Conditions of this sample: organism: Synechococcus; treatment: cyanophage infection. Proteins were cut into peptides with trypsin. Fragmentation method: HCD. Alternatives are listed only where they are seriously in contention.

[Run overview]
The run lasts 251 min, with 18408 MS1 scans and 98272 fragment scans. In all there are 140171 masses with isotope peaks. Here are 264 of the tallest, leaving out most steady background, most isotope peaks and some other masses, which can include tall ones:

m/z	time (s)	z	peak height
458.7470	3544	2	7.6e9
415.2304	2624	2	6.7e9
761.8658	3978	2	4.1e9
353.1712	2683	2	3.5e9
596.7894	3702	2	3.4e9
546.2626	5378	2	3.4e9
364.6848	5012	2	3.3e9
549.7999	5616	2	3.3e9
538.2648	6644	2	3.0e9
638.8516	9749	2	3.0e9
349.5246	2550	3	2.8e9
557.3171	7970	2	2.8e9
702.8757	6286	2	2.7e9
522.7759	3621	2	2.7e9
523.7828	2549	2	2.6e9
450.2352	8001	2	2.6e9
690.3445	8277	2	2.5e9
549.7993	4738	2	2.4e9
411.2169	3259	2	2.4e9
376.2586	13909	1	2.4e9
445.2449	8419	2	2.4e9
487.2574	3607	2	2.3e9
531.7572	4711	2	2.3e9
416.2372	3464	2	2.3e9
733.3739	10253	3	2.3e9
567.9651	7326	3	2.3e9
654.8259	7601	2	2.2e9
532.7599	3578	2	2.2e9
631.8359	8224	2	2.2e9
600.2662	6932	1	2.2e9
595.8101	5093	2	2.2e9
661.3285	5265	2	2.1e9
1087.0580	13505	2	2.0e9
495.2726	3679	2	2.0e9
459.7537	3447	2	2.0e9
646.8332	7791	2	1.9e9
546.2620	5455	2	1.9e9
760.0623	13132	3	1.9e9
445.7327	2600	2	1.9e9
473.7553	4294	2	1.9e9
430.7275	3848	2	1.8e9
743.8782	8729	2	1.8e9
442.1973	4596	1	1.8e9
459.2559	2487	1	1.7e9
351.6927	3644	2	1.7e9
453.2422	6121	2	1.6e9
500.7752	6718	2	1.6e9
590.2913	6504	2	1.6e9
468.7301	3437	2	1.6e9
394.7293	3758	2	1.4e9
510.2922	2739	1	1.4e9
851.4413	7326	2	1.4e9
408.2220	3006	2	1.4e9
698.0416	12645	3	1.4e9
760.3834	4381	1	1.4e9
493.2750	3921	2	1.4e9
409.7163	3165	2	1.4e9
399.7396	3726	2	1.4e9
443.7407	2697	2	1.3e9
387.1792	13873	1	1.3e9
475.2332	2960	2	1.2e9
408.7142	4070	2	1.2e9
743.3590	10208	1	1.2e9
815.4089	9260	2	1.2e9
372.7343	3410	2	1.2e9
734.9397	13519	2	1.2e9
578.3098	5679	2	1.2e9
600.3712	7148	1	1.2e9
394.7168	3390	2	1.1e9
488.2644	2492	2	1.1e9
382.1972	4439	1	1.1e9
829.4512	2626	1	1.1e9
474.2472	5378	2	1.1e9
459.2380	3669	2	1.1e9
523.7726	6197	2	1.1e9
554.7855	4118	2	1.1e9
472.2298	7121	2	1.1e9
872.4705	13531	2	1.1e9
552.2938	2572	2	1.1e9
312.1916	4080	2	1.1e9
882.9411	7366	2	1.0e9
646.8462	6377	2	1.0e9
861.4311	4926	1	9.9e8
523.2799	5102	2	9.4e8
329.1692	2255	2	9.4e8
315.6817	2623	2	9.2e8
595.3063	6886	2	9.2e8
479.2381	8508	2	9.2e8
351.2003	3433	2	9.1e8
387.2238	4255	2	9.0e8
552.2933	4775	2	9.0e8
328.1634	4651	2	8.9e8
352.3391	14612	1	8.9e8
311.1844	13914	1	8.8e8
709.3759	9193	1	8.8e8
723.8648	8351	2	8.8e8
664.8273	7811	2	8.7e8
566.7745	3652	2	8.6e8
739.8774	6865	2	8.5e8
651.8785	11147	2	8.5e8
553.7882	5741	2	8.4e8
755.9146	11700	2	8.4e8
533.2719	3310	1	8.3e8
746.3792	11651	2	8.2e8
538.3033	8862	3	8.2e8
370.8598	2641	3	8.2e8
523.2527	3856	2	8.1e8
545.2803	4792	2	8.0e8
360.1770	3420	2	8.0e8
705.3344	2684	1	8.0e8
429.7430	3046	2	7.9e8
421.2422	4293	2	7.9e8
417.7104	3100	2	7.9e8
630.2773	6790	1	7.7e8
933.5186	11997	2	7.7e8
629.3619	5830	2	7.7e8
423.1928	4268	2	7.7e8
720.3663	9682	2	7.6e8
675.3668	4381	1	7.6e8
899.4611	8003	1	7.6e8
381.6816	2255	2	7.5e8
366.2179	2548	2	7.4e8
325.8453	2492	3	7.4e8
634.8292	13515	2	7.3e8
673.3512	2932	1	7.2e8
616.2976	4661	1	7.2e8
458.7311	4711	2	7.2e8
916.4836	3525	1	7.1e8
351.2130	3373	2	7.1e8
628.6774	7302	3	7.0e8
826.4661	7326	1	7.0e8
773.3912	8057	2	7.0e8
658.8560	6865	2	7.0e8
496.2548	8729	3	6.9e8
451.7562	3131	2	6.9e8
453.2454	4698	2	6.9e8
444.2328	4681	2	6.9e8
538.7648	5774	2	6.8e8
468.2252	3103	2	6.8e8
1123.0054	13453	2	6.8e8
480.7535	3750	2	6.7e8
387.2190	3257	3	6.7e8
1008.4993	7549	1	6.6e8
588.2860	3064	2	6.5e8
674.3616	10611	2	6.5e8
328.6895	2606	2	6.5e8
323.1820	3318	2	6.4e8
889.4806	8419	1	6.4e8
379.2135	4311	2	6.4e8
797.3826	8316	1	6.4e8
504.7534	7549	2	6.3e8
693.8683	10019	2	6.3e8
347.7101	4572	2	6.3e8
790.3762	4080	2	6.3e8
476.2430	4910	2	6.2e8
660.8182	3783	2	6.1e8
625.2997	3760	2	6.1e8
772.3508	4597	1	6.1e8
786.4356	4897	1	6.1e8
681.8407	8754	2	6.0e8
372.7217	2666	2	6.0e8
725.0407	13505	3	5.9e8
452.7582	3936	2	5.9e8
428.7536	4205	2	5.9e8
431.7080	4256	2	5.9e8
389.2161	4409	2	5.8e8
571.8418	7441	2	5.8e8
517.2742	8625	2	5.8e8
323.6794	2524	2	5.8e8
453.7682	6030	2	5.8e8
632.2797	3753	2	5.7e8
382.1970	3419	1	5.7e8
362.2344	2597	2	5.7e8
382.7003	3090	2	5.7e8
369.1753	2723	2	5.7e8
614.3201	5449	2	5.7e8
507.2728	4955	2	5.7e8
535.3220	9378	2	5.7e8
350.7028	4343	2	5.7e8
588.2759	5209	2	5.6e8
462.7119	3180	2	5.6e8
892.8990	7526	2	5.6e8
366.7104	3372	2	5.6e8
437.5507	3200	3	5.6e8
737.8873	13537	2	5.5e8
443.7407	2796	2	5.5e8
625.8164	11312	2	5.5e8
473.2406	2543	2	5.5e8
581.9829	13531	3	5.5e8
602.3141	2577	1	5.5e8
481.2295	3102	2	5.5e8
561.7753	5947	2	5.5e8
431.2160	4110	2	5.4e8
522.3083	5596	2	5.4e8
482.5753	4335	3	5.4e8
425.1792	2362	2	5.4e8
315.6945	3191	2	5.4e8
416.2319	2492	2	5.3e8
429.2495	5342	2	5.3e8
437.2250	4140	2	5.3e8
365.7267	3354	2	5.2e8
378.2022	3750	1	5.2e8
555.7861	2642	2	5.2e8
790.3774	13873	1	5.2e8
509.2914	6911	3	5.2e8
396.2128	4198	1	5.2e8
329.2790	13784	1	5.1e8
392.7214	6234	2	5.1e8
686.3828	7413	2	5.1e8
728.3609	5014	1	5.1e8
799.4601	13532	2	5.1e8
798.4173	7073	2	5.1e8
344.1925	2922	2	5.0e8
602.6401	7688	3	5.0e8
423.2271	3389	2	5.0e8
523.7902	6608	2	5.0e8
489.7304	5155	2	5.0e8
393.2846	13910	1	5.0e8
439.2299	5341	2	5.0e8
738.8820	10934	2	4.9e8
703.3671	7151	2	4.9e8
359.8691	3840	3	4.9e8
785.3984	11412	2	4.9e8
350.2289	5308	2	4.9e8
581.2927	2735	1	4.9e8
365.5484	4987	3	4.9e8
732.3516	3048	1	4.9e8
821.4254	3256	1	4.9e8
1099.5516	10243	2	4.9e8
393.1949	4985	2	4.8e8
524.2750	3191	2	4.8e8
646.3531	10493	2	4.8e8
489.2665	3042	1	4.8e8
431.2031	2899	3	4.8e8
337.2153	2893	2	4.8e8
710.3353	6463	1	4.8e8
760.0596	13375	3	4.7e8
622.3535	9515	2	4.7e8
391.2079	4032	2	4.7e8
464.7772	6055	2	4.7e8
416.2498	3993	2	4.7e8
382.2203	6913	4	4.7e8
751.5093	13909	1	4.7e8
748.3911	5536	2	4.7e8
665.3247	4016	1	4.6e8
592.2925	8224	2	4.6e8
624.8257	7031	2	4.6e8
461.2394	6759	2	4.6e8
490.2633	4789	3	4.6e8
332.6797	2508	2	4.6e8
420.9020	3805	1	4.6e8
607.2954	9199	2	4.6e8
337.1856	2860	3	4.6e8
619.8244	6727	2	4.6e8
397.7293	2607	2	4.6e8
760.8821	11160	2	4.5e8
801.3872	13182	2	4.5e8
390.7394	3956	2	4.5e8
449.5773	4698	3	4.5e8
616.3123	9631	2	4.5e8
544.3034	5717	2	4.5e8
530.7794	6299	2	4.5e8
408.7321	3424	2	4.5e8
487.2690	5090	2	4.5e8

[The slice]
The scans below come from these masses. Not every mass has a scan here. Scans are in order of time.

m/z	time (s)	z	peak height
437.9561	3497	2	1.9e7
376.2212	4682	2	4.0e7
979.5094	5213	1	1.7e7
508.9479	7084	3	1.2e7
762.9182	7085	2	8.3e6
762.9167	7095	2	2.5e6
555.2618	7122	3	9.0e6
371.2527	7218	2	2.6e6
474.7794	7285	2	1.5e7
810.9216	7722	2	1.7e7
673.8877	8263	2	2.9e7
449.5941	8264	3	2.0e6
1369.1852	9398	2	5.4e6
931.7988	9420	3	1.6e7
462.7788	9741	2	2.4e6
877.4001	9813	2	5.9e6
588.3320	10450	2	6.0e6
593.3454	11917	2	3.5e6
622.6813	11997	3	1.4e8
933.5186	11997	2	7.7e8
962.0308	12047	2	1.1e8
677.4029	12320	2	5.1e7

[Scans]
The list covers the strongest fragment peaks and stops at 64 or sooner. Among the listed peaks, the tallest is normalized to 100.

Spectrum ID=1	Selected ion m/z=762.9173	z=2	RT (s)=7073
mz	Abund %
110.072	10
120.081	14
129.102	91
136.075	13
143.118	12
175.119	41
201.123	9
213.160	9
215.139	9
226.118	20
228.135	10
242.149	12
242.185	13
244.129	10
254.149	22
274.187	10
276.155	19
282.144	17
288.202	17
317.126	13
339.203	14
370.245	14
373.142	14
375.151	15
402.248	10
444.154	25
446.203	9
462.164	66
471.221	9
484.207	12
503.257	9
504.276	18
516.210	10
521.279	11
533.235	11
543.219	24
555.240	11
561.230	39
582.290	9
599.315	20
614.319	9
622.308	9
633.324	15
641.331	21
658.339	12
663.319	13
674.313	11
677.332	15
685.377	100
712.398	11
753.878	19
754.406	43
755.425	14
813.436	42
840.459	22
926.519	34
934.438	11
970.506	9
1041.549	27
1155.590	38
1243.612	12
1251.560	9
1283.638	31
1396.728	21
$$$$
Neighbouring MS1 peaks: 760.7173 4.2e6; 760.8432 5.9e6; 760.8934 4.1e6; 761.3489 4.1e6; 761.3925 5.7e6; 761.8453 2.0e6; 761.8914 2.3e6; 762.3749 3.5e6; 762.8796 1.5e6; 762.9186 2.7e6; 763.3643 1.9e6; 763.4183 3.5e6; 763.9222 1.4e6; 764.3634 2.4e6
Ions assigned: y1 +R at 175.119; y2 +V at 274.187; y3 +Q at 402.248; y5 +PW at 685.377; y6 +Q at 813.436; y7 +I at 926.519; y8 +D at 1041.549; y8++ at 521.279; y9 +N at 1155.590; y10 +Q at 1283.638; y11 +L at 1396.728; b2 +KL at 242.185; b3 +Q at 370.245; b5 +ND at 599.315; b6 +I at 712.398; b7 +Q at 840.459; y10-H2O++ at 633.324; b5-NH3 at 582.290; p-NH3++ at 754.406; QP internal at 226.118; QV internal at 228.135; LQ internal at 242.149; IQP internal at 339.203; LQND internal at 471.221
Likeliest peptide: KLQNDIQPWQVR
How sure: 0.99
Runners-up: n/a

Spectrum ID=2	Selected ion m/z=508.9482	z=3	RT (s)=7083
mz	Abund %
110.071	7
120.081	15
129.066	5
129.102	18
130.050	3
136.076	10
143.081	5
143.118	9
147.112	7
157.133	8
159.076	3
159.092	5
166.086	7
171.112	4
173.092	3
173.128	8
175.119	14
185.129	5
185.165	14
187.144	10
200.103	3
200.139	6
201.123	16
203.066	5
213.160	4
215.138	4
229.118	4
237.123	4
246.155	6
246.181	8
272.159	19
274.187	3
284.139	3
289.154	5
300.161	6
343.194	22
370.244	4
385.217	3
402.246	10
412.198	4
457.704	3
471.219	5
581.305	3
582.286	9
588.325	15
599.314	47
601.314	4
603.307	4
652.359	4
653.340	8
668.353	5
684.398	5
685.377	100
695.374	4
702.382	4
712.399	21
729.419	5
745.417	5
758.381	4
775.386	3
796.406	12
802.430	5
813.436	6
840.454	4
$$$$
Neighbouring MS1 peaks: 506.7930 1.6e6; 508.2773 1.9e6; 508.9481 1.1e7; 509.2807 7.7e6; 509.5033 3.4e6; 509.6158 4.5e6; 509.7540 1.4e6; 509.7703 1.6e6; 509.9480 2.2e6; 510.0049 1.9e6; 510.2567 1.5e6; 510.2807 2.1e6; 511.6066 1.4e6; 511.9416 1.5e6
The same neutral mass as scan 1, in a different charge state and at about the same time. The peaks in common include scan 1's b5, b6, b7, y1, y2, y3, y5 and y6.
Ions assigned: y1 +R at 175.119; y2 +V at 274.187; y3 +Q at 402.246; y4 +W at 588.325; y5 +P at 685.377; y5++ at 343.194; y6 +Q at 813.436; b3 +KLQ at 370.244; b5 +ND at 599.314; b5++ at 300.161; b6 +I at 712.399; b7 +Q at 840.454; y3-NH3 at 385.217; y5-NH3 at 668.353; y6-NH3 at 796.406; b5-H2O at 581.305; b5-NH3 at 582.286; b6-NH3 at 695.374; DI-CO internal at 201.123; DI internal at 229.118; PW internal at 284.139; QPW internal at 412.198; LQND internal at 471.219; imm. W at 159.092
Likeliest peptide: KLQNDIQPWQVR
How sure: 0.99
Runners-up: n/a

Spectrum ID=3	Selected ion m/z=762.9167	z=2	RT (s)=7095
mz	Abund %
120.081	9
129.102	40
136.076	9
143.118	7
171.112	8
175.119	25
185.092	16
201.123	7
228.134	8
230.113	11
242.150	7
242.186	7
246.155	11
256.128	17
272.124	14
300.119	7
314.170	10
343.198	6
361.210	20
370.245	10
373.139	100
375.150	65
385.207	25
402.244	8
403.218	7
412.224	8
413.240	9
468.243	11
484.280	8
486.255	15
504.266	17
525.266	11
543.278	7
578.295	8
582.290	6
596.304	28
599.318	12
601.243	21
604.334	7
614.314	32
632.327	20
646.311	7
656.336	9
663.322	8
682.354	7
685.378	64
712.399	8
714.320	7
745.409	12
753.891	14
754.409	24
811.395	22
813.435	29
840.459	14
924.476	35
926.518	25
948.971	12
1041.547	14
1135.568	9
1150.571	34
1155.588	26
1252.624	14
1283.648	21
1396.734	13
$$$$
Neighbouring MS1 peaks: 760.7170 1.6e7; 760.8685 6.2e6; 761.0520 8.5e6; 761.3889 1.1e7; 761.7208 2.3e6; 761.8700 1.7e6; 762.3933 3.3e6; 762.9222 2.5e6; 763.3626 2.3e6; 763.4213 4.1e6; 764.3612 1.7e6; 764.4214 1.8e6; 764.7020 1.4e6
Same precursor as scan 1 and at about the same time. Shared peaks include that scan's y3, y5, y6, y7, y8, y9, y10 and y11.
Ions assigned: y1 +R at 175.119; y3 +QV at 402.244; y5 +PW at 685.378; y6 +Q at 813.435; y7 +I at 926.518; y8 +D at 1041.547; y9 +N at 1155.588; y9++ at 578.295; y10 +Q at 1283.648; y11 +L at 1396.734; b2 +KL at 242.186; b3 +Q at 370.245; b5 +ND at 599.318; b6 +I at 712.399; b7 +Q at 840.459; b5-NH3 at 582.290; b7-NH3++ at 412.224; p-NH3++ at 754.409
Likeliest peptide: KLQNDIQPWQVR
How sure: 0.99
Runners-up: n/a

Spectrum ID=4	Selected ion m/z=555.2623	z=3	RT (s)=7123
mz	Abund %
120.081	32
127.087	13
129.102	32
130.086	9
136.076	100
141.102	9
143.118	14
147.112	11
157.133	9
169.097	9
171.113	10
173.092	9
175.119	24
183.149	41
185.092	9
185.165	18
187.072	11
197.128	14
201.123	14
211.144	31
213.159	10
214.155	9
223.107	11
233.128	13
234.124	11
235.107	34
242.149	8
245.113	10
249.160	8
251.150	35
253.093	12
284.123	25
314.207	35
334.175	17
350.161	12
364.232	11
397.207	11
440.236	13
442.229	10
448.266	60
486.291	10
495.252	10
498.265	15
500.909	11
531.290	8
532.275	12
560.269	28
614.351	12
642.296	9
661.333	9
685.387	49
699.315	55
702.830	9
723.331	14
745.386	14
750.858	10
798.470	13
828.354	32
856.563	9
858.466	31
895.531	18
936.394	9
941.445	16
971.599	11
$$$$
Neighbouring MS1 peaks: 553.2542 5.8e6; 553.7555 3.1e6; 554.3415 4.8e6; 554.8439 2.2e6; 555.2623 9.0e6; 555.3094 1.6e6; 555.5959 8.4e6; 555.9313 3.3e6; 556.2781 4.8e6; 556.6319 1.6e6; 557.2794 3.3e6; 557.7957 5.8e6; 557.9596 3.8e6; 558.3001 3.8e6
Ions assigned: y1 +R at 175.119; y3 +QH at 440.236; y5 +SD at 642.296; y6 +G at 699.315; y6++ at 350.161; y7 +E at 828.354; y8 +L at 941.445; y13++ at 750.858; y13+++ at 500.909; b5 at 560.269; b6 +Y at 723.331; a2 at 233.128; a5 at 532.275; PAD internal at 284.123; PADL internal at 397.207; imm. Y at 136.076
Likeliest peptide: YPADLYLEGSDQHR
How sure: 0.98
Runners-up: n/a

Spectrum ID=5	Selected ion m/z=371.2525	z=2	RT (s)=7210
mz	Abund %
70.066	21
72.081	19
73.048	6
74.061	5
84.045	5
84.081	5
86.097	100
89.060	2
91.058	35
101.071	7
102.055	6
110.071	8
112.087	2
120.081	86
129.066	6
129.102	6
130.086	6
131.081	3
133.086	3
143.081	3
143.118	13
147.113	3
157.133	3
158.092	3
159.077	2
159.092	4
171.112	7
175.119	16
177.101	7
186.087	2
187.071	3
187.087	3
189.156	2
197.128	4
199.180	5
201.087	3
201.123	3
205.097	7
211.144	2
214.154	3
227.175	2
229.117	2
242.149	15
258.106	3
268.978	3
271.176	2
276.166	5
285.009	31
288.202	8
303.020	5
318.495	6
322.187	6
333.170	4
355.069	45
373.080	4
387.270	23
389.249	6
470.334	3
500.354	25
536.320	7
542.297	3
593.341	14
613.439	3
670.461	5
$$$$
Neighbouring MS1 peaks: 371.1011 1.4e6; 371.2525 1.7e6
Ions assigned: y1 +R at 175.119; y2 +L at 288.202; y3 +V at 387.270; y4 +L at 500.354; b2 +LG at 171.112; b3 +A at 242.149; y1-NH3 at 158.092; y2-NH3 at 271.176; a2 at 143.118; a3 at 214.154; imm. V at 72.081; imm. L/I at 86.097; imm. R-NH3 at 112.087
Likeliest peptide: LGALVLR
How sure: 0.90
Runners-up: n/a

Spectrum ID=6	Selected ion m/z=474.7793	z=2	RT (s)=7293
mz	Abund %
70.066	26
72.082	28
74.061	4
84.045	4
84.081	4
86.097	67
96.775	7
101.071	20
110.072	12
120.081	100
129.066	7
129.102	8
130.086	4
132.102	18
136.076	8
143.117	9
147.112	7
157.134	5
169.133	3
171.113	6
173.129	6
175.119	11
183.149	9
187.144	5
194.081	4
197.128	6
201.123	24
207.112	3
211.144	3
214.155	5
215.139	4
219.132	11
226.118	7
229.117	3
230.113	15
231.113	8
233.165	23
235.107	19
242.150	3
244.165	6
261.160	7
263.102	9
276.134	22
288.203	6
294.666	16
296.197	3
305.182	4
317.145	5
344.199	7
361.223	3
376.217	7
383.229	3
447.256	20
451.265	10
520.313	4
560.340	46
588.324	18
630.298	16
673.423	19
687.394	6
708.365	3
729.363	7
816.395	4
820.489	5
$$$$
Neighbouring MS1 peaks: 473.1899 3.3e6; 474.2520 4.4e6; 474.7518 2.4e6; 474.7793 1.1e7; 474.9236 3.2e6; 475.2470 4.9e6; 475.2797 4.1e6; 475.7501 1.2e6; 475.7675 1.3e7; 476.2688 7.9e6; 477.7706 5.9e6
Ions assigned: y1 +K at 147.112; y3 +GT at 305.182; y4 +A at 376.217; y5 +A at 447.256; y6 +L at 560.340; y7 +L at 673.423; y8 +F at 820.489; b2 +GA at 129.066; b3 +F at 276.134; y1-H2O at 129.102; y1-NH3 at 130.086; a2 at 101.071; AGT internal at 230.113; FL-CO internal at 233.165; FL internal at 261.160; imm. T at 74.061; imm. K-NH3 at 84.081; imm. L/I at 86.097; imm. F at 120.081
Likeliest peptide: GAFLLAAGTK
How sure: 0.99
Runners-up: n/a

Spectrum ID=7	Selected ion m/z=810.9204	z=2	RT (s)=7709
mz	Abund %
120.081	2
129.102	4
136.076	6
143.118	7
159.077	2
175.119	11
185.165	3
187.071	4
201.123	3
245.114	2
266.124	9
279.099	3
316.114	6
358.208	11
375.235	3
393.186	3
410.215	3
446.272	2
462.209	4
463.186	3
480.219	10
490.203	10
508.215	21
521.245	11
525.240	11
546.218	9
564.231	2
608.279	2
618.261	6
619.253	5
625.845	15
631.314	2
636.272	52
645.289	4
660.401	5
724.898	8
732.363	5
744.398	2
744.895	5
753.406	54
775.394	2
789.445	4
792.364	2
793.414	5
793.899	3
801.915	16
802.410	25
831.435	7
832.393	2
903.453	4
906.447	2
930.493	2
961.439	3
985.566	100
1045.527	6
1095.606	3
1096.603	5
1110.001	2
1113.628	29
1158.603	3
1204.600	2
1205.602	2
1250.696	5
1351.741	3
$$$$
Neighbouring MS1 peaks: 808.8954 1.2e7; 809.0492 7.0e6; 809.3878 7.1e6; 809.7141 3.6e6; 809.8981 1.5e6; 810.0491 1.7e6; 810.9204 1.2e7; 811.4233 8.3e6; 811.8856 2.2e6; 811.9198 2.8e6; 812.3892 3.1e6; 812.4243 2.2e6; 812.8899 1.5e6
Ions assigned: y1 +R at 175.119; y3 +SL at 375.235; y4 +A at 446.272; y6 +TL at 660.401; y7 +E at 789.445; y9 +PV at 985.566; y10 +Q at 1113.628; y11 +H at 1250.696; y11++ at 625.845; y12 +T at 1351.741; y13++ +P at 724.898; y14++ +G at 753.406; b5 at 508.215; b6 +Q at 636.272; b8 +PV at 832.393; b9 +E at 961.439; y3-NH3 at 358.208; y10-H2O at 1095.606; y10-NH3 at 1096.603; y14-H2O++ at 744.398; y14-NH3++ at 744.895; b5-H2O at 490.203; b6-H2O at 618.261; b6-NH3 at 619.253; a5 at 480.219; a6 at 608.279; p-H2O++ at 801.915; p-NH3++ at 802.410; AS internal at 159.077; SL internal at 201.123; HQ internal at 266.124; GPTH internal at 393.186
Likeliest peptide: DGPTHQPVETLASLR
How sure: 0.65
Runners-up: DGPTHQPVETIASLR (0.30)

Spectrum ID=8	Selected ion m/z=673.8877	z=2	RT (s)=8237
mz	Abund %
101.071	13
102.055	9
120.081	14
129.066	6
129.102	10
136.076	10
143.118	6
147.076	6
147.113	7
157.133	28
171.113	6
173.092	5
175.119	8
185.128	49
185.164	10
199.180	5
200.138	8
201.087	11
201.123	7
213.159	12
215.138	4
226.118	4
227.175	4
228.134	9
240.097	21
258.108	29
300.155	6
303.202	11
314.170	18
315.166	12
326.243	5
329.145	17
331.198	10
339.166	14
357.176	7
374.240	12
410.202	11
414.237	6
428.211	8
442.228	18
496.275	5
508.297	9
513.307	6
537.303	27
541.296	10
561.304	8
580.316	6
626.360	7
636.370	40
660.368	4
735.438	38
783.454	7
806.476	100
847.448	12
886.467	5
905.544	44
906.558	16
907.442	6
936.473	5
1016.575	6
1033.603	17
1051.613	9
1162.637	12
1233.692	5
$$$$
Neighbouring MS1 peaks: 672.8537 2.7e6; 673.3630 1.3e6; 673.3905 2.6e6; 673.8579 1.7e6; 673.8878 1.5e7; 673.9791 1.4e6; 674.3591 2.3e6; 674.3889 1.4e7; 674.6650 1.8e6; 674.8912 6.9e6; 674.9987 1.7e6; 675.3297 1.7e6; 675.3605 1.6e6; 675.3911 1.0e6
Ions assigned: y1 +K at 147.113; y3 +GV at 303.202; y4 +A at 374.240; y5 +Y at 537.303; y6 +V at 636.370; y7 +V at 735.438; y8 +A at 806.476; y9 +V at 905.544; y10 +Q at 1033.603; y11 +E at 1162.637; y12 +A at 1233.692; b2 +LA at 185.128; b3 +E at 314.170; b4 +Q at 442.228; b5 +V at 541.296; y1-H2O at 129.102; y10-NH3 at 1016.575; a2 at 157.133; a4 at 414.237; AG internal at 129.066; VA-CO internal at 143.118; VA internal at 171.113; AE-CO internal at 173.092; QV-CO internal at 200.138; AE internal at 201.087; QV internal at 228.134; EQ-H2O internal at 240.097; EQ internal at 258.108; AEQ internal at 329.145; EQV-H2O internal at 339.166; EQV internal at 357.176; AEQV internal at 428.211; imm. Q at 101.071; imm. E at 102.055; imm. Y at 136.076
Likeliest peptide: LAEQVAVVYAGVK
How sure: 0.99
Runners-up: n/a

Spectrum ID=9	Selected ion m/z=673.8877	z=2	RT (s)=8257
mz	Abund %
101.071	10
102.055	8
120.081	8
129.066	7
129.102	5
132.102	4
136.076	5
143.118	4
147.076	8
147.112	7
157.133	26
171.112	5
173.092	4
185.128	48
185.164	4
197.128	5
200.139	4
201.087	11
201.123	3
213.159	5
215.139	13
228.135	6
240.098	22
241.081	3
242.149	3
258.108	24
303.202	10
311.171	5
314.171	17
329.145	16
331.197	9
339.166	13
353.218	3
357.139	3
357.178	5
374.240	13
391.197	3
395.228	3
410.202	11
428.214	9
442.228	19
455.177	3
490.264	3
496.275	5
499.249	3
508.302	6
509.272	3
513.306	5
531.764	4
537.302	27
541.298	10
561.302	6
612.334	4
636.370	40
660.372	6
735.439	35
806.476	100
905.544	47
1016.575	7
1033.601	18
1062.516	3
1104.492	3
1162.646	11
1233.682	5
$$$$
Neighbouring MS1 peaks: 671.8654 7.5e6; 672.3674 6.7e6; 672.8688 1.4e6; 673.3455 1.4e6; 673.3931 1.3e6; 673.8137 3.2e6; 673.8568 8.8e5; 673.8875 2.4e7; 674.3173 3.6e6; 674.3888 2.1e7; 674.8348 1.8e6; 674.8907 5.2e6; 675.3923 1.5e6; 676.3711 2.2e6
Same precursor as scan 8 and at about the same time. Recurring here: that scan's y5, y6, y7, y8, y9, y10, y11 and y12.
Ions assigned: y1 +K at 147.112; y3 +GV at 303.202; y4 +A at 374.240; y5 +Y at 537.302; y6 +V at 636.370; y7 +V at 735.439; y8 +A at 806.476; y9 +V at 905.544; y10 +Q at 1033.601; y11 +E at 1162.646; y12 +A at 1233.682; b2 +LA at 185.128; b3 +E at 314.171; b4 +Q at 442.228; b5 +V at 541.298; b6 +A at 612.334; y1-H2O at 129.102; y8-NH3++ at 395.228; y10-NH3 at 1016.575; a2 at 157.133; a5 at 513.306; AG internal at 129.066; VA-CO internal at 143.118; VA internal at 171.112; AE-CO internal at 173.092; QV-CO internal at 200.139; AE internal at 201.087; QV internal at 228.135; EQ-H2O internal at 240.098; EQ internal at 258.108; AEQ internal at 329.145; EQV-H2O internal at 339.166; EQV internal at 357.178; VYAG internal at 391.197; AEQV internal at 428.214; imm. Q at 101.071; imm. E at 102.055; imm. Y at 136.076
Likeliest peptide: LAEQVAVVYAGVK
How sure: 0.99
Runners-up: n/a

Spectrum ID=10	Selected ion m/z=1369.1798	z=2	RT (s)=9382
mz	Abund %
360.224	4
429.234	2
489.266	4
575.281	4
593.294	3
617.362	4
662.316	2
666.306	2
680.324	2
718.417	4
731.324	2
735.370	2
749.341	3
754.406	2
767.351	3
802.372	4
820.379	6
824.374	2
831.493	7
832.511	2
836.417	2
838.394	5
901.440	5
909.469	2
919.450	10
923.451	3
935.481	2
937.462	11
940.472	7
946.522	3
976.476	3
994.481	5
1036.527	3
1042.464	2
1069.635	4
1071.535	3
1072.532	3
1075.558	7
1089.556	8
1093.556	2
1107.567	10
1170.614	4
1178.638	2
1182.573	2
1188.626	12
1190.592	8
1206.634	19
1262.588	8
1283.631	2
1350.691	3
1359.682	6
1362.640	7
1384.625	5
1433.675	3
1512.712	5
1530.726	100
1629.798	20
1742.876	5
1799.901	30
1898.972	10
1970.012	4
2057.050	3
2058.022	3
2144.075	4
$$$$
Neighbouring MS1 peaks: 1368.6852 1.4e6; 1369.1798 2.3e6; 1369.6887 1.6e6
Ions assigned: y3 +NVK at 360.224; y4 +E at 489.266; y5 +K at 617.362; y6 +T at 718.417; y7 +L at 831.493; y8 +D at 946.522; y9 +E at 1075.558; y21 at 2144.075; y21++ at 1072.532; y23++ +GY at 1182.573; y25++ +TT at 1283.631; b6 at 593.294; b6-H2O at 575.281; p-H2O++ at 1359.682
Likeliest peptide: GLTTGYESAVAIPSAGDAEDLTKENVK as its M+1 isotope
How sure: 0.75
Runners-up: GLTTGYSEAVAIPSAGDAEDLTKENVK as its M+1 isotope (0.15)

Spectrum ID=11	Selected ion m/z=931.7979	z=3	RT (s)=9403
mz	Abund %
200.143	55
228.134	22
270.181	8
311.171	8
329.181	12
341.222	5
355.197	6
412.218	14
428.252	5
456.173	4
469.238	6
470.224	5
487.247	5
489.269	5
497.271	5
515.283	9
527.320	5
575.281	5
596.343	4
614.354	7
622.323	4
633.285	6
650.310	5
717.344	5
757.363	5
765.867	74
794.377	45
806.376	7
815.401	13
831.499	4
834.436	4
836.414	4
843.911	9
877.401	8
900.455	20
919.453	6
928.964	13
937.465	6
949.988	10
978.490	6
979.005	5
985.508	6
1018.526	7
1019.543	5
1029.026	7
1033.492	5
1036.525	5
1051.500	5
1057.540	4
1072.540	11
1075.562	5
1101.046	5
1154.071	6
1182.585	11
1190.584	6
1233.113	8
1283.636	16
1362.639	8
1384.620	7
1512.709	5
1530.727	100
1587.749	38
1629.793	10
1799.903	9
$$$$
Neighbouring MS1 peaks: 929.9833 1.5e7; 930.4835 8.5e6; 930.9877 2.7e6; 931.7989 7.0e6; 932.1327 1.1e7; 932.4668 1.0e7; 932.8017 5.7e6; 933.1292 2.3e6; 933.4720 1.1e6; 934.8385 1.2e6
Ions assigned: y4 at 489.269; y7 +LTK at 831.499; y9 +ED at 1075.562; y21++ at 1072.540; y22++ +Y at 1154.071; y23++ +G at 1182.585; y24++ +T at 1233.113; y25++ +T at 1283.636; b2 +(cam)-GL at 228.134; b3 +T at 329.181; b5 +TG at 487.247; b6 +Y at 650.310; y9-H2O at 1057.540; y11-H2O++ at 622.323; b3-H2O at 311.171; b4-H2O at 412.218; b5-H2O at 469.238; b17-H2O at 1629.793; a2 at 200.143
Likeliest peptide: (cam)-GLTTGYESAVAIPSAGDAEDLTKENVK
How sure: 0.35
Runners-up: n/a

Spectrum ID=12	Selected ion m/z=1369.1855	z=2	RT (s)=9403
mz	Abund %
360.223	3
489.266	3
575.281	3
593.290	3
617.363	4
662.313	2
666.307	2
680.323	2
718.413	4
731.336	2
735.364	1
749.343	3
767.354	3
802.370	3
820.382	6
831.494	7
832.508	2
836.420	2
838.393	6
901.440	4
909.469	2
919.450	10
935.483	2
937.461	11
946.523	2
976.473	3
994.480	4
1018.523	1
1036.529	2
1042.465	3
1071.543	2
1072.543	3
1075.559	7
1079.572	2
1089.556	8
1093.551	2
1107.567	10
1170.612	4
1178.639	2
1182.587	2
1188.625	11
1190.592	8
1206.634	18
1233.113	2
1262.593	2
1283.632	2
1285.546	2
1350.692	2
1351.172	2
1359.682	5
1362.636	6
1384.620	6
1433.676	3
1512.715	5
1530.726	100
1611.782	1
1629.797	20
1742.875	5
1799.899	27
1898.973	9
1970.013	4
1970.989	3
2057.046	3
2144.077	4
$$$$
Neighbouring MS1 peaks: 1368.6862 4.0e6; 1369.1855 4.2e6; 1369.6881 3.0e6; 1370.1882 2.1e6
Ions assigned: y3 +NVK at 360.223; y4 +E at 489.266; y5 +K at 617.363; y6 +T at 718.413; y7 +L at 831.494; y8 +D at 946.523; y9 +E at 1075.559; y21 at 2144.077; y21++ at 1072.543; y23++ +GY at 1182.587; y24++ +T at 1233.113; y25++ +T at 1283.632; b6 at 593.290; b6-H2O at 575.281; p-H2O++ at 1359.682
Likeliest peptide: GLTTGYESAVAIPSAGDAEDLTKENVK as its M+1 isotope
How sure: 0.75
Runners-up: GLTTGYSEAVAIPSAGDAEDLTKENVK as its M+1 isotope (0.10)

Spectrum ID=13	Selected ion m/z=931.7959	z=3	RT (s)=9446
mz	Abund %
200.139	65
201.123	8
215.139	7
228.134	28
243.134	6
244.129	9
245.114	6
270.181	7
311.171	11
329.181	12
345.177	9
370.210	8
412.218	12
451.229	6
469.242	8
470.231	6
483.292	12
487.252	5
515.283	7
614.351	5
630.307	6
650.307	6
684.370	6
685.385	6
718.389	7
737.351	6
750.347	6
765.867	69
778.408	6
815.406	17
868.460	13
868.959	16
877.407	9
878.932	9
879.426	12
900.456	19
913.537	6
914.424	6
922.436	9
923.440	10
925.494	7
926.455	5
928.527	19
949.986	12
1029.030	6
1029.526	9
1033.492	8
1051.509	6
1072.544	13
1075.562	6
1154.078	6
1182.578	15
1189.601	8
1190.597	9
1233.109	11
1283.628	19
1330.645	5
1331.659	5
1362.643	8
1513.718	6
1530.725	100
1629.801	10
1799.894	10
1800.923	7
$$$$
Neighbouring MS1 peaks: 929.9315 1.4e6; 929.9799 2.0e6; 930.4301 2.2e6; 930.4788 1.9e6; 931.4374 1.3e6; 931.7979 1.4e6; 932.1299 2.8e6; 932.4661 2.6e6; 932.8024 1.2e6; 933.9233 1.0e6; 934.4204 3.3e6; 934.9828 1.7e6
Ions assigned: y9 at 1075.562; y21++ at 1072.544; y22++ +Y at 1154.078; y23++ +G at 1182.578; y24++ +T at 1233.109; y25++ +T at 1283.628; b2 +(cam)-GL at 228.134; b3 +T at 329.181; b5 +TG at 487.252; b6 +Y at 650.307; y26-NH3++ at 1331.659; b3-H2O at 311.171; b4-H2O at 412.218; b5-H2O at 469.242; b17-H2O at 1629.801; a2 at 200.139
Likeliest peptide: (cam)-GLTTGYESAVAIPSAGDAEDLTKENVK
How sure: 0.35
Runners-up: n/a

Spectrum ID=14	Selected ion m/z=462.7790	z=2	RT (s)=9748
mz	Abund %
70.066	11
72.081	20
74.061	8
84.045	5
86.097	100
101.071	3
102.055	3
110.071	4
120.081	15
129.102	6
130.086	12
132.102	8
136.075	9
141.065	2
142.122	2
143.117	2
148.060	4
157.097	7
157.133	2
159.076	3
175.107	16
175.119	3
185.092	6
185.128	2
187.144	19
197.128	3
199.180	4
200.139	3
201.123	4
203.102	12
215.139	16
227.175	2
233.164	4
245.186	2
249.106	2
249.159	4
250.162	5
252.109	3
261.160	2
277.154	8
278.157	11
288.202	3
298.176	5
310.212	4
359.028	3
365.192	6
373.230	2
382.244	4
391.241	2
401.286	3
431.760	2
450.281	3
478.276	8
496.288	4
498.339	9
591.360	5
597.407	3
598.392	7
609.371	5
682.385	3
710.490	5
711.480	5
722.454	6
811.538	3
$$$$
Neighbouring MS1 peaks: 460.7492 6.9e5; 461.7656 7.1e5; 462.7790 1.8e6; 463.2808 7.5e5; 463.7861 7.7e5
Ions assigned: y1 +L at 132.102; y2 +I at 245.186; y3 +H at 382.244; y4 +N at 496.288; y5 +L at 609.371; y6 +L at 722.454; b2 +TT at 203.102; y2-H2O at 227.175; y4-H2O at 478.276; b2-H2O at 185.092; b3-H2O at 298.176; a1 at 74.061; a2 at 175.107; LNH internal at 365.192; imm. L/I at 86.097; imm. H at 110.071
Likeliest peptide: TTLLNHIL
How sure: 0.95
Runners-up: n/a

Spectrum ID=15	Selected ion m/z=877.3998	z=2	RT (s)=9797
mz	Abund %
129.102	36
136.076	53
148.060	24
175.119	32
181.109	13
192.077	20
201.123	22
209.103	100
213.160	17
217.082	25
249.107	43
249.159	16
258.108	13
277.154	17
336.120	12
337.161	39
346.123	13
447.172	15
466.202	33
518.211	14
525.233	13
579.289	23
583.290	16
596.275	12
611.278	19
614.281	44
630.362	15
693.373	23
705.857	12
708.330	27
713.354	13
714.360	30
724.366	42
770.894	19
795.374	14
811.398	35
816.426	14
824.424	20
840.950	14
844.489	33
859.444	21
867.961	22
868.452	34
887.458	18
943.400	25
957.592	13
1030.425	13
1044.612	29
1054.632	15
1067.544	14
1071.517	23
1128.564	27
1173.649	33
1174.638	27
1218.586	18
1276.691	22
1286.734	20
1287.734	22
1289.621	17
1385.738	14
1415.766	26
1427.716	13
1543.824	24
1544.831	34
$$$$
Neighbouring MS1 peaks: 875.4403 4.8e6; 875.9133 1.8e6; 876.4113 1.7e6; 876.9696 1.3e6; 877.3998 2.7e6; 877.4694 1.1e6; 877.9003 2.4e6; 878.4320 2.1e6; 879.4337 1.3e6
Ions assigned: y1 +E at 148.060; y2 +T at 249.107; y8 at 943.400; y9 +S at 1030.425; b5 at 611.278; b6 +I at 724.366; b7 +S at 811.398; b9 +PY at 1071.517; b10 +F at 1218.586; b11 +A at 1289.621; y3-H2O at 346.123; y4-H2O at 447.172; y5-H2O at 518.211; b14-NH3++ at 795.374; a5 at 583.290; imm. Y at 136.076
Likeliest peptide: FDKGYISPYFATDTE
How sure: 0.99
Runners-up: n/a

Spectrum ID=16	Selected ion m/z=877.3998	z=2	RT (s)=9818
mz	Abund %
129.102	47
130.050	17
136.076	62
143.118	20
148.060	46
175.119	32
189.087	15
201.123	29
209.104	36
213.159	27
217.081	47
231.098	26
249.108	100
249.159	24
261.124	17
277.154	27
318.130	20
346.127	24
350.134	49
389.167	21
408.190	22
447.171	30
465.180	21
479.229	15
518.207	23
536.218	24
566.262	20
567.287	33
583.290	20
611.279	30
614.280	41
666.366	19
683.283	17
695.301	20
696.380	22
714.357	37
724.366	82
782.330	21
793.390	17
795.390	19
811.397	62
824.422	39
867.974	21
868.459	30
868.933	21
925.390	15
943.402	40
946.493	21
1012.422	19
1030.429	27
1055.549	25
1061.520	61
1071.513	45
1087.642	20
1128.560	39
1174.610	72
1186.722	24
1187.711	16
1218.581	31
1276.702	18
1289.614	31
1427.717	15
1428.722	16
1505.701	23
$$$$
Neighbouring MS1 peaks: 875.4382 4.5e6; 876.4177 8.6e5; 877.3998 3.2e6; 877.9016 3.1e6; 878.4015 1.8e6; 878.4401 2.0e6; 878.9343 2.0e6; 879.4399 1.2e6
The same precursor as scan 15 and at about the same time. Shared peaks include scan 15's b7, b9, b10, b11, y1, y2, y8 and y9.
Ions assigned: y1 +E at 148.060; y2 +T at 249.108; y4 +TD at 465.180; y5 +A at 536.218; y6 +F at 683.283; y8 +PY at 943.402; y9 +S at 1030.429; b5 at 611.279; b6 +I at 724.366; b7 +S at 811.397; b9 +PY at 1071.513; b10 +F at 1218.581; b11 +A at 1289.614; b13 +TD at 1505.701; y1-H2O at 130.050; y2-H2O at 231.098; y3-H2O at 346.127; y4-H2O at 447.171; y5-H2O at 518.207; y8-H2O at 925.390; y9-H2O at 1012.422; b7-H2O at 793.390; a5 at 583.290; TD-CO internal at 189.087; IS internal at 201.123; TD internal at 217.081; YI-CO internal at 249.159; PY internal at 261.124; YI internal at 277.154; TDT internal at 318.130; ATDT internal at 389.167; PYF internal at 408.190; PYFA internal at 479.229; PYFATD internal at 695.301; imm. Y at 136.076
Likeliest peptide: FDKGYISPYFATDTE
How sure: 0.99
Runners-up: n/a

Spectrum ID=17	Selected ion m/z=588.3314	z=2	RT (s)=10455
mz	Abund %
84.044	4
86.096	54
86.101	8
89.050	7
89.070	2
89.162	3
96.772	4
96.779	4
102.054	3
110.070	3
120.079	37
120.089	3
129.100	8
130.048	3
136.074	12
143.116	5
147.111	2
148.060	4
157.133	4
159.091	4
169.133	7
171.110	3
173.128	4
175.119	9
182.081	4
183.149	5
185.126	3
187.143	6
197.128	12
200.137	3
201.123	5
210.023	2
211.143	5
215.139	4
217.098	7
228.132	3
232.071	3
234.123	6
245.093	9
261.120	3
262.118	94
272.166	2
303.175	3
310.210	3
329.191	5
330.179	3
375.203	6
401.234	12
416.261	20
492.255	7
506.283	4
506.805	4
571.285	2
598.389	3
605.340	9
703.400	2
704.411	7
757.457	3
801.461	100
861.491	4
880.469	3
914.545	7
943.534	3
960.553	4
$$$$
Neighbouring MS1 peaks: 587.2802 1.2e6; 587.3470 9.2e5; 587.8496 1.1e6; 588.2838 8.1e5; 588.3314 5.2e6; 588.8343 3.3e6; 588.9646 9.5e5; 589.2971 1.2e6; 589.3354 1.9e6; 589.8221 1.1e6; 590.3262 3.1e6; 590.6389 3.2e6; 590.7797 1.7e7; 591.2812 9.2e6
Ions assigned: y1 +R at 175.119; y3 +GP at 329.191; y4 +Y at 492.255; y5 +I at 605.340; y5++ at 303.175; y6 +V at 704.411; y7 +P at 801.461; y7++ at 401.234; y8 +I at 914.545; b2 +FN at 262.118; b3 +I at 375.203; y9-NH3++ at 506.283; b2-NH3 at 245.093; a2 at 234.123; PV-CO internal at 169.133; IP-CO internal at 183.149; PV internal at 197.128; IP internal at 211.143; IPV internal at 310.210; imm. L/I at 86.096; imm. F at 120.079; imm. Y at 136.074
Likeliest peptide: FNIPVIYGPR
How sure: 0.99
Runners-up: n/a

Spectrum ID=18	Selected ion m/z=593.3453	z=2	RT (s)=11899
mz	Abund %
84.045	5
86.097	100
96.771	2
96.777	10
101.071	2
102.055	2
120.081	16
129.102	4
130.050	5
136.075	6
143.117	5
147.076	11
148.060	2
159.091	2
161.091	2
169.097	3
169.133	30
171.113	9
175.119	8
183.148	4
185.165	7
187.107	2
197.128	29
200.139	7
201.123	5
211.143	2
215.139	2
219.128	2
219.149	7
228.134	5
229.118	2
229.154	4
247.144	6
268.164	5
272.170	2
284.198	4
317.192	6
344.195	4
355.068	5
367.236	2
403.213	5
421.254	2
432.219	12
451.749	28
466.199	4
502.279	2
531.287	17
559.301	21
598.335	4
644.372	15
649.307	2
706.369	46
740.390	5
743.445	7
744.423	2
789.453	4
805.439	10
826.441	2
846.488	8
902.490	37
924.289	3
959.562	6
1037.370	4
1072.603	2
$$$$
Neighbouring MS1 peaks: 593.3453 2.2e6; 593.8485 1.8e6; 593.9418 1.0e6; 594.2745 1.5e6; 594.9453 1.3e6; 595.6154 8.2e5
Ions assigned: y1 +R at 175.119; y2 +P at 272.170; y3 +M at 403.213; y4 +V at 502.279; y5 +G at 559.301; y6 +F at 706.369; y7 +V at 805.439; y8 +P at 902.490; y8++ at 451.749; y10 +GL at 1072.603; b2 +LG at 171.113; b3 +L at 284.198; a2 at 143.117; PV-CO internal at 169.133; LP-CO internal at 183.148; PV internal at 197.128; LP internal at 211.143; VF-CO internal at 219.149; VF internal at 247.144; GLP internal at 268.164; PVF internal at 344.195; GLPV internal at 367.236; imm. L/I at 86.097; imm. F at 120.081
Likeliest peptide: LGLPVFGVMPR
How sure: 0.99
Runners-up: n/a

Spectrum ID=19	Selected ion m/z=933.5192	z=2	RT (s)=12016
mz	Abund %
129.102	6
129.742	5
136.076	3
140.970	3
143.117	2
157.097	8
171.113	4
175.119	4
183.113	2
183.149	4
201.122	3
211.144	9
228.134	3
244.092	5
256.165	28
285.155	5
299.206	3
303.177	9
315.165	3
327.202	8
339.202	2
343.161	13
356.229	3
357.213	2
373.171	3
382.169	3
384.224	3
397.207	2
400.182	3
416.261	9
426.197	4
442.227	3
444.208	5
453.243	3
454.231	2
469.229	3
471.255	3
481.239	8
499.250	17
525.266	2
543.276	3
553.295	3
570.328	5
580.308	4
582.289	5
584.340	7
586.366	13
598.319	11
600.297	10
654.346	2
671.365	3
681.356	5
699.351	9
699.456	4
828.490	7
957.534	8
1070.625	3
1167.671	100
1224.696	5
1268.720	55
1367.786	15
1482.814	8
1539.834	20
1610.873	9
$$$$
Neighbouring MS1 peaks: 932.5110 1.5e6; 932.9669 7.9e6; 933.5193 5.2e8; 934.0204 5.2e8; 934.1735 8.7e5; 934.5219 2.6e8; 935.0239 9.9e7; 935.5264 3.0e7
Ions assigned: y1 +R at 175.119; y2 +Q at 303.177; y3 +L at 416.261; y11 at 1367.786; y12 +D at 1482.814; y13 +G at 1539.834; y14 +A at 1610.873; b2 +GV at 157.097; b3 +V at 256.165; b4 +A at 327.202; b5 +G at 384.224; b6 +D at 499.250; b6-H2O at 481.239; a2 at 129.102; a4 at 299.206; a5 at 356.229; a6 at 471.255; VAG internal at 228.134; AGD internal at 244.092; VAGD internal at 343.161
Likeliest peptide: GVVAGDRPQRLAETLQR
How sure: 0.99
Runners-up: n/a

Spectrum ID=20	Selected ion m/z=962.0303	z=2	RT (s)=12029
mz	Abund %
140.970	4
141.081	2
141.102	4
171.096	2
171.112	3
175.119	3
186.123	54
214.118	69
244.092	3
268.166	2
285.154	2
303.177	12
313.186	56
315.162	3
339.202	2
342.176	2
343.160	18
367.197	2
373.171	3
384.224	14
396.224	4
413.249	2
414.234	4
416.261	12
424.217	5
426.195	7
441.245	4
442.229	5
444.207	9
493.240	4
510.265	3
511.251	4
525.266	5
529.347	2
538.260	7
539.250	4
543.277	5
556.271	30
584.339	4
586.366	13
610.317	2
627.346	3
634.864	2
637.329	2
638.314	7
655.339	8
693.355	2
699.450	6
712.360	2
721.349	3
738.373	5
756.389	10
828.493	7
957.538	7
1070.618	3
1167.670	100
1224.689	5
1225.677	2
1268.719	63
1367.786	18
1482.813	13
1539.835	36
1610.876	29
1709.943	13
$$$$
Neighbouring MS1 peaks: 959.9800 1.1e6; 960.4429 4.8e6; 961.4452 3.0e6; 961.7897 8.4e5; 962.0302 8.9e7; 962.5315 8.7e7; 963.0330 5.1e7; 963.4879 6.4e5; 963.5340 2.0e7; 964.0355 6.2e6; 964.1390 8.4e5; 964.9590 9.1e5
Relative to scan 19, the neutral mass is about 57.02 Da heavier. The peaks in common include scan 19's y1, y2, y3, y11, y12, y13 and y14. Moved by the same mass: that scan's b2 to 214.118, b3 to 313.186, b4 to 384.224, b5 to 441.245, b6 to 556.271.
Ions assigned: y1 +R at 175.119; y2 +Q at 303.177; y3 +L at 416.261; y11 at 1367.786; y12 +D at 1482.813; y13 +G at 1539.835; y14 +A at 1610.876; y15 +V at 1709.943; b2 +(cam)-GV at 214.118; b3 +V at 313.186; b4 +A at 384.224; b5 +G at 441.245; b6 +D at 556.271; b6-H2O at 538.260; a2 at 186.123; a5 at 413.249; VA internal at 171.112; AGD internal at 244.092; VAGD internal at 343.160
Likeliest peptide: (cam)-GVVAGDRPQRLAETLQR
How sure: 0.75
Runners-up: n/a

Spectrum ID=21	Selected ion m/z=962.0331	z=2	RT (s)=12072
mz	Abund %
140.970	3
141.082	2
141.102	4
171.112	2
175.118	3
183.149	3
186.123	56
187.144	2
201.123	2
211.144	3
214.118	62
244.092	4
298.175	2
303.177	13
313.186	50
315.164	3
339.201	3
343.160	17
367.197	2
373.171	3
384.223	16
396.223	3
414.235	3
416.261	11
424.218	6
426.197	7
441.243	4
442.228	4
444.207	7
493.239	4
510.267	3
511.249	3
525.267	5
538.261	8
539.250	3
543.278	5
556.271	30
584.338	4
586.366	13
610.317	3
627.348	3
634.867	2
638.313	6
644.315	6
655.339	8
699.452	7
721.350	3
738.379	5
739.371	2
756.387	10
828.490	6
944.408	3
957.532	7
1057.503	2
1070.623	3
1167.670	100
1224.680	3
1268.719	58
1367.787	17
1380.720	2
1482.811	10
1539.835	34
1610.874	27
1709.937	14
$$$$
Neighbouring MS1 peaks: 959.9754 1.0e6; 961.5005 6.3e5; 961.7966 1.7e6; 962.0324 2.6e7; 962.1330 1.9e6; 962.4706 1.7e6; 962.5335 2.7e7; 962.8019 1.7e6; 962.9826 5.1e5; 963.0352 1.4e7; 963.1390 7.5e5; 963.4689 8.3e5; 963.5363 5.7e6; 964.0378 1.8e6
Relative to scan 19, this peptide measures about 57.03 Da heavier. The peaks in common include that scan's y1, y2, y3, y11, y12, y13 and y14. Shifted by that mass: that scan's b2 to 214.118, b3 to 313.186, b4 to 384.223, b5 to 441.243, b6 to 556.271.
Ions assigned: y1 +R at 175.118; y2 +Q at 303.177; y3 +L at 416.261; y11 at 1367.787; y12 +D at 1482.811; y13 +G at 1539.835; y14 +A at 1610.874; y15 +V at 1709.937; b2 +(cam)-GV at 214.118; b3 +V at 313.186; b4 +A at 384.223; b5 +G at 441.243; b6 +D at 556.271; b6-H2O at 538.261; a2 at 186.123; VA internal at 171.112; AGD internal at 244.092; VAGD internal at 343.160
Likeliest peptide: (cam)-GVVAGDRPQRLAETLQR
How sure: 0.75
Runners-up: n/a

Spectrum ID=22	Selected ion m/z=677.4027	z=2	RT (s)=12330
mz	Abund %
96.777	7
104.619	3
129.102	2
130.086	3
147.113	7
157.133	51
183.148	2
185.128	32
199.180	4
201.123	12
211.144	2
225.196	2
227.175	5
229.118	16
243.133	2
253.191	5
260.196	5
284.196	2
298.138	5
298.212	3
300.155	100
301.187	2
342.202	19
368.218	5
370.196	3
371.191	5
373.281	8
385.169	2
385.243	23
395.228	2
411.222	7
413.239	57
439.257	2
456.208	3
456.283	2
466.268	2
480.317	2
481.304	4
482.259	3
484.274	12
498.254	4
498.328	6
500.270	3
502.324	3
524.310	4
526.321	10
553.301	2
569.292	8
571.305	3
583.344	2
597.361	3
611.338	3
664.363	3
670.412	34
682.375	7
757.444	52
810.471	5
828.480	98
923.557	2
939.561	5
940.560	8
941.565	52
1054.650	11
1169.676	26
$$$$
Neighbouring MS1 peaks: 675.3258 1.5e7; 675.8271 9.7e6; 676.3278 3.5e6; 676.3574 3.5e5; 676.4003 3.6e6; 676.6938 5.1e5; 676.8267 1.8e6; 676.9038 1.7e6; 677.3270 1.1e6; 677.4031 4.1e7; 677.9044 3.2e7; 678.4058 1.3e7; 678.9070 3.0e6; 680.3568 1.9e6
Ions assigned: y1 +K at 147.113; y2 +L at 260.196; y3 +L at 373.281; y4 +E at 502.324; y6 +PA at 670.412; y7 +S at 757.444; y8 +A at 828.480; y9 +L at 941.565; y10 +L at 1054.650; y11 +D at 1169.676; b2 +AI at 185.128; b3 +D at 300.155; b4 +L at 413.239; b5 +L at 526.321; b6 +A at 597.361; y1-H2O at 129.102; y1-NH3 at 130.086; y8-H2O at 810.471; y9-H2O at 923.557; b4-H2O at 395.228; a2 at 157.133; a4 at 385.243; a5 at 498.328; LL-CO internal at 199.180; ID-CO internal at 201.123; LL internal at 227.175; ID internal at 229.118; EL internal at 243.133; PAE internal at 298.138; LLA internal at 298.212; IDL internal at 342.202; SPAE internal at 385.169; PAEL internal at 411.222; PAELL internal at 524.310
Likeliest peptide: AIDLLASPAELLK
How sure: 0.99
Runners-up: n/a

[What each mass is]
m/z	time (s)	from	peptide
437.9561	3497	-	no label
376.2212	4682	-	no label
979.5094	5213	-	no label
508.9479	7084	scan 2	KLQNDIQPWQVR
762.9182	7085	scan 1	KLQNDIQPWQVR
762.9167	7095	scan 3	KLQNDIQPWQVR
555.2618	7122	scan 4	YPADLYLEGSDQHR
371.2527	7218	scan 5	LGALVLR
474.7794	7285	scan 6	GAFLLAAGTK
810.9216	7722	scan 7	DGPTHQPVETLASLR (I or L uncertain)
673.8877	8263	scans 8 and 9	LAEQVAVVYAGVK
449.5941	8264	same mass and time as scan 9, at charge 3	LAEQVAVVYAGVK
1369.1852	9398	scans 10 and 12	GLTTGYESAVAIPSAGDAEDLTKENVK as its M+1 isotope (uncertain)
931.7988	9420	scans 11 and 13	(cam)-GLTTGYESAVAIPSAGDAEDLTKENVK (only a guess)
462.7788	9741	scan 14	TTLLNHIL
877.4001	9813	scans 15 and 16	FDKGYISPYFATDTE
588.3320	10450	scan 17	FNIPVIYGPR
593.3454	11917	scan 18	LGLPVFGVMPR
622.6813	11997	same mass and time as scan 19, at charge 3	GVVAGDRPQRLAETLQR
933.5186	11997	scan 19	GVVAGDRPQRLAETLQR
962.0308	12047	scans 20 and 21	(cam)-GVVAGDRPQRLAETLQR (uncertain)
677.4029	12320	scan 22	AIDLLASPAELLK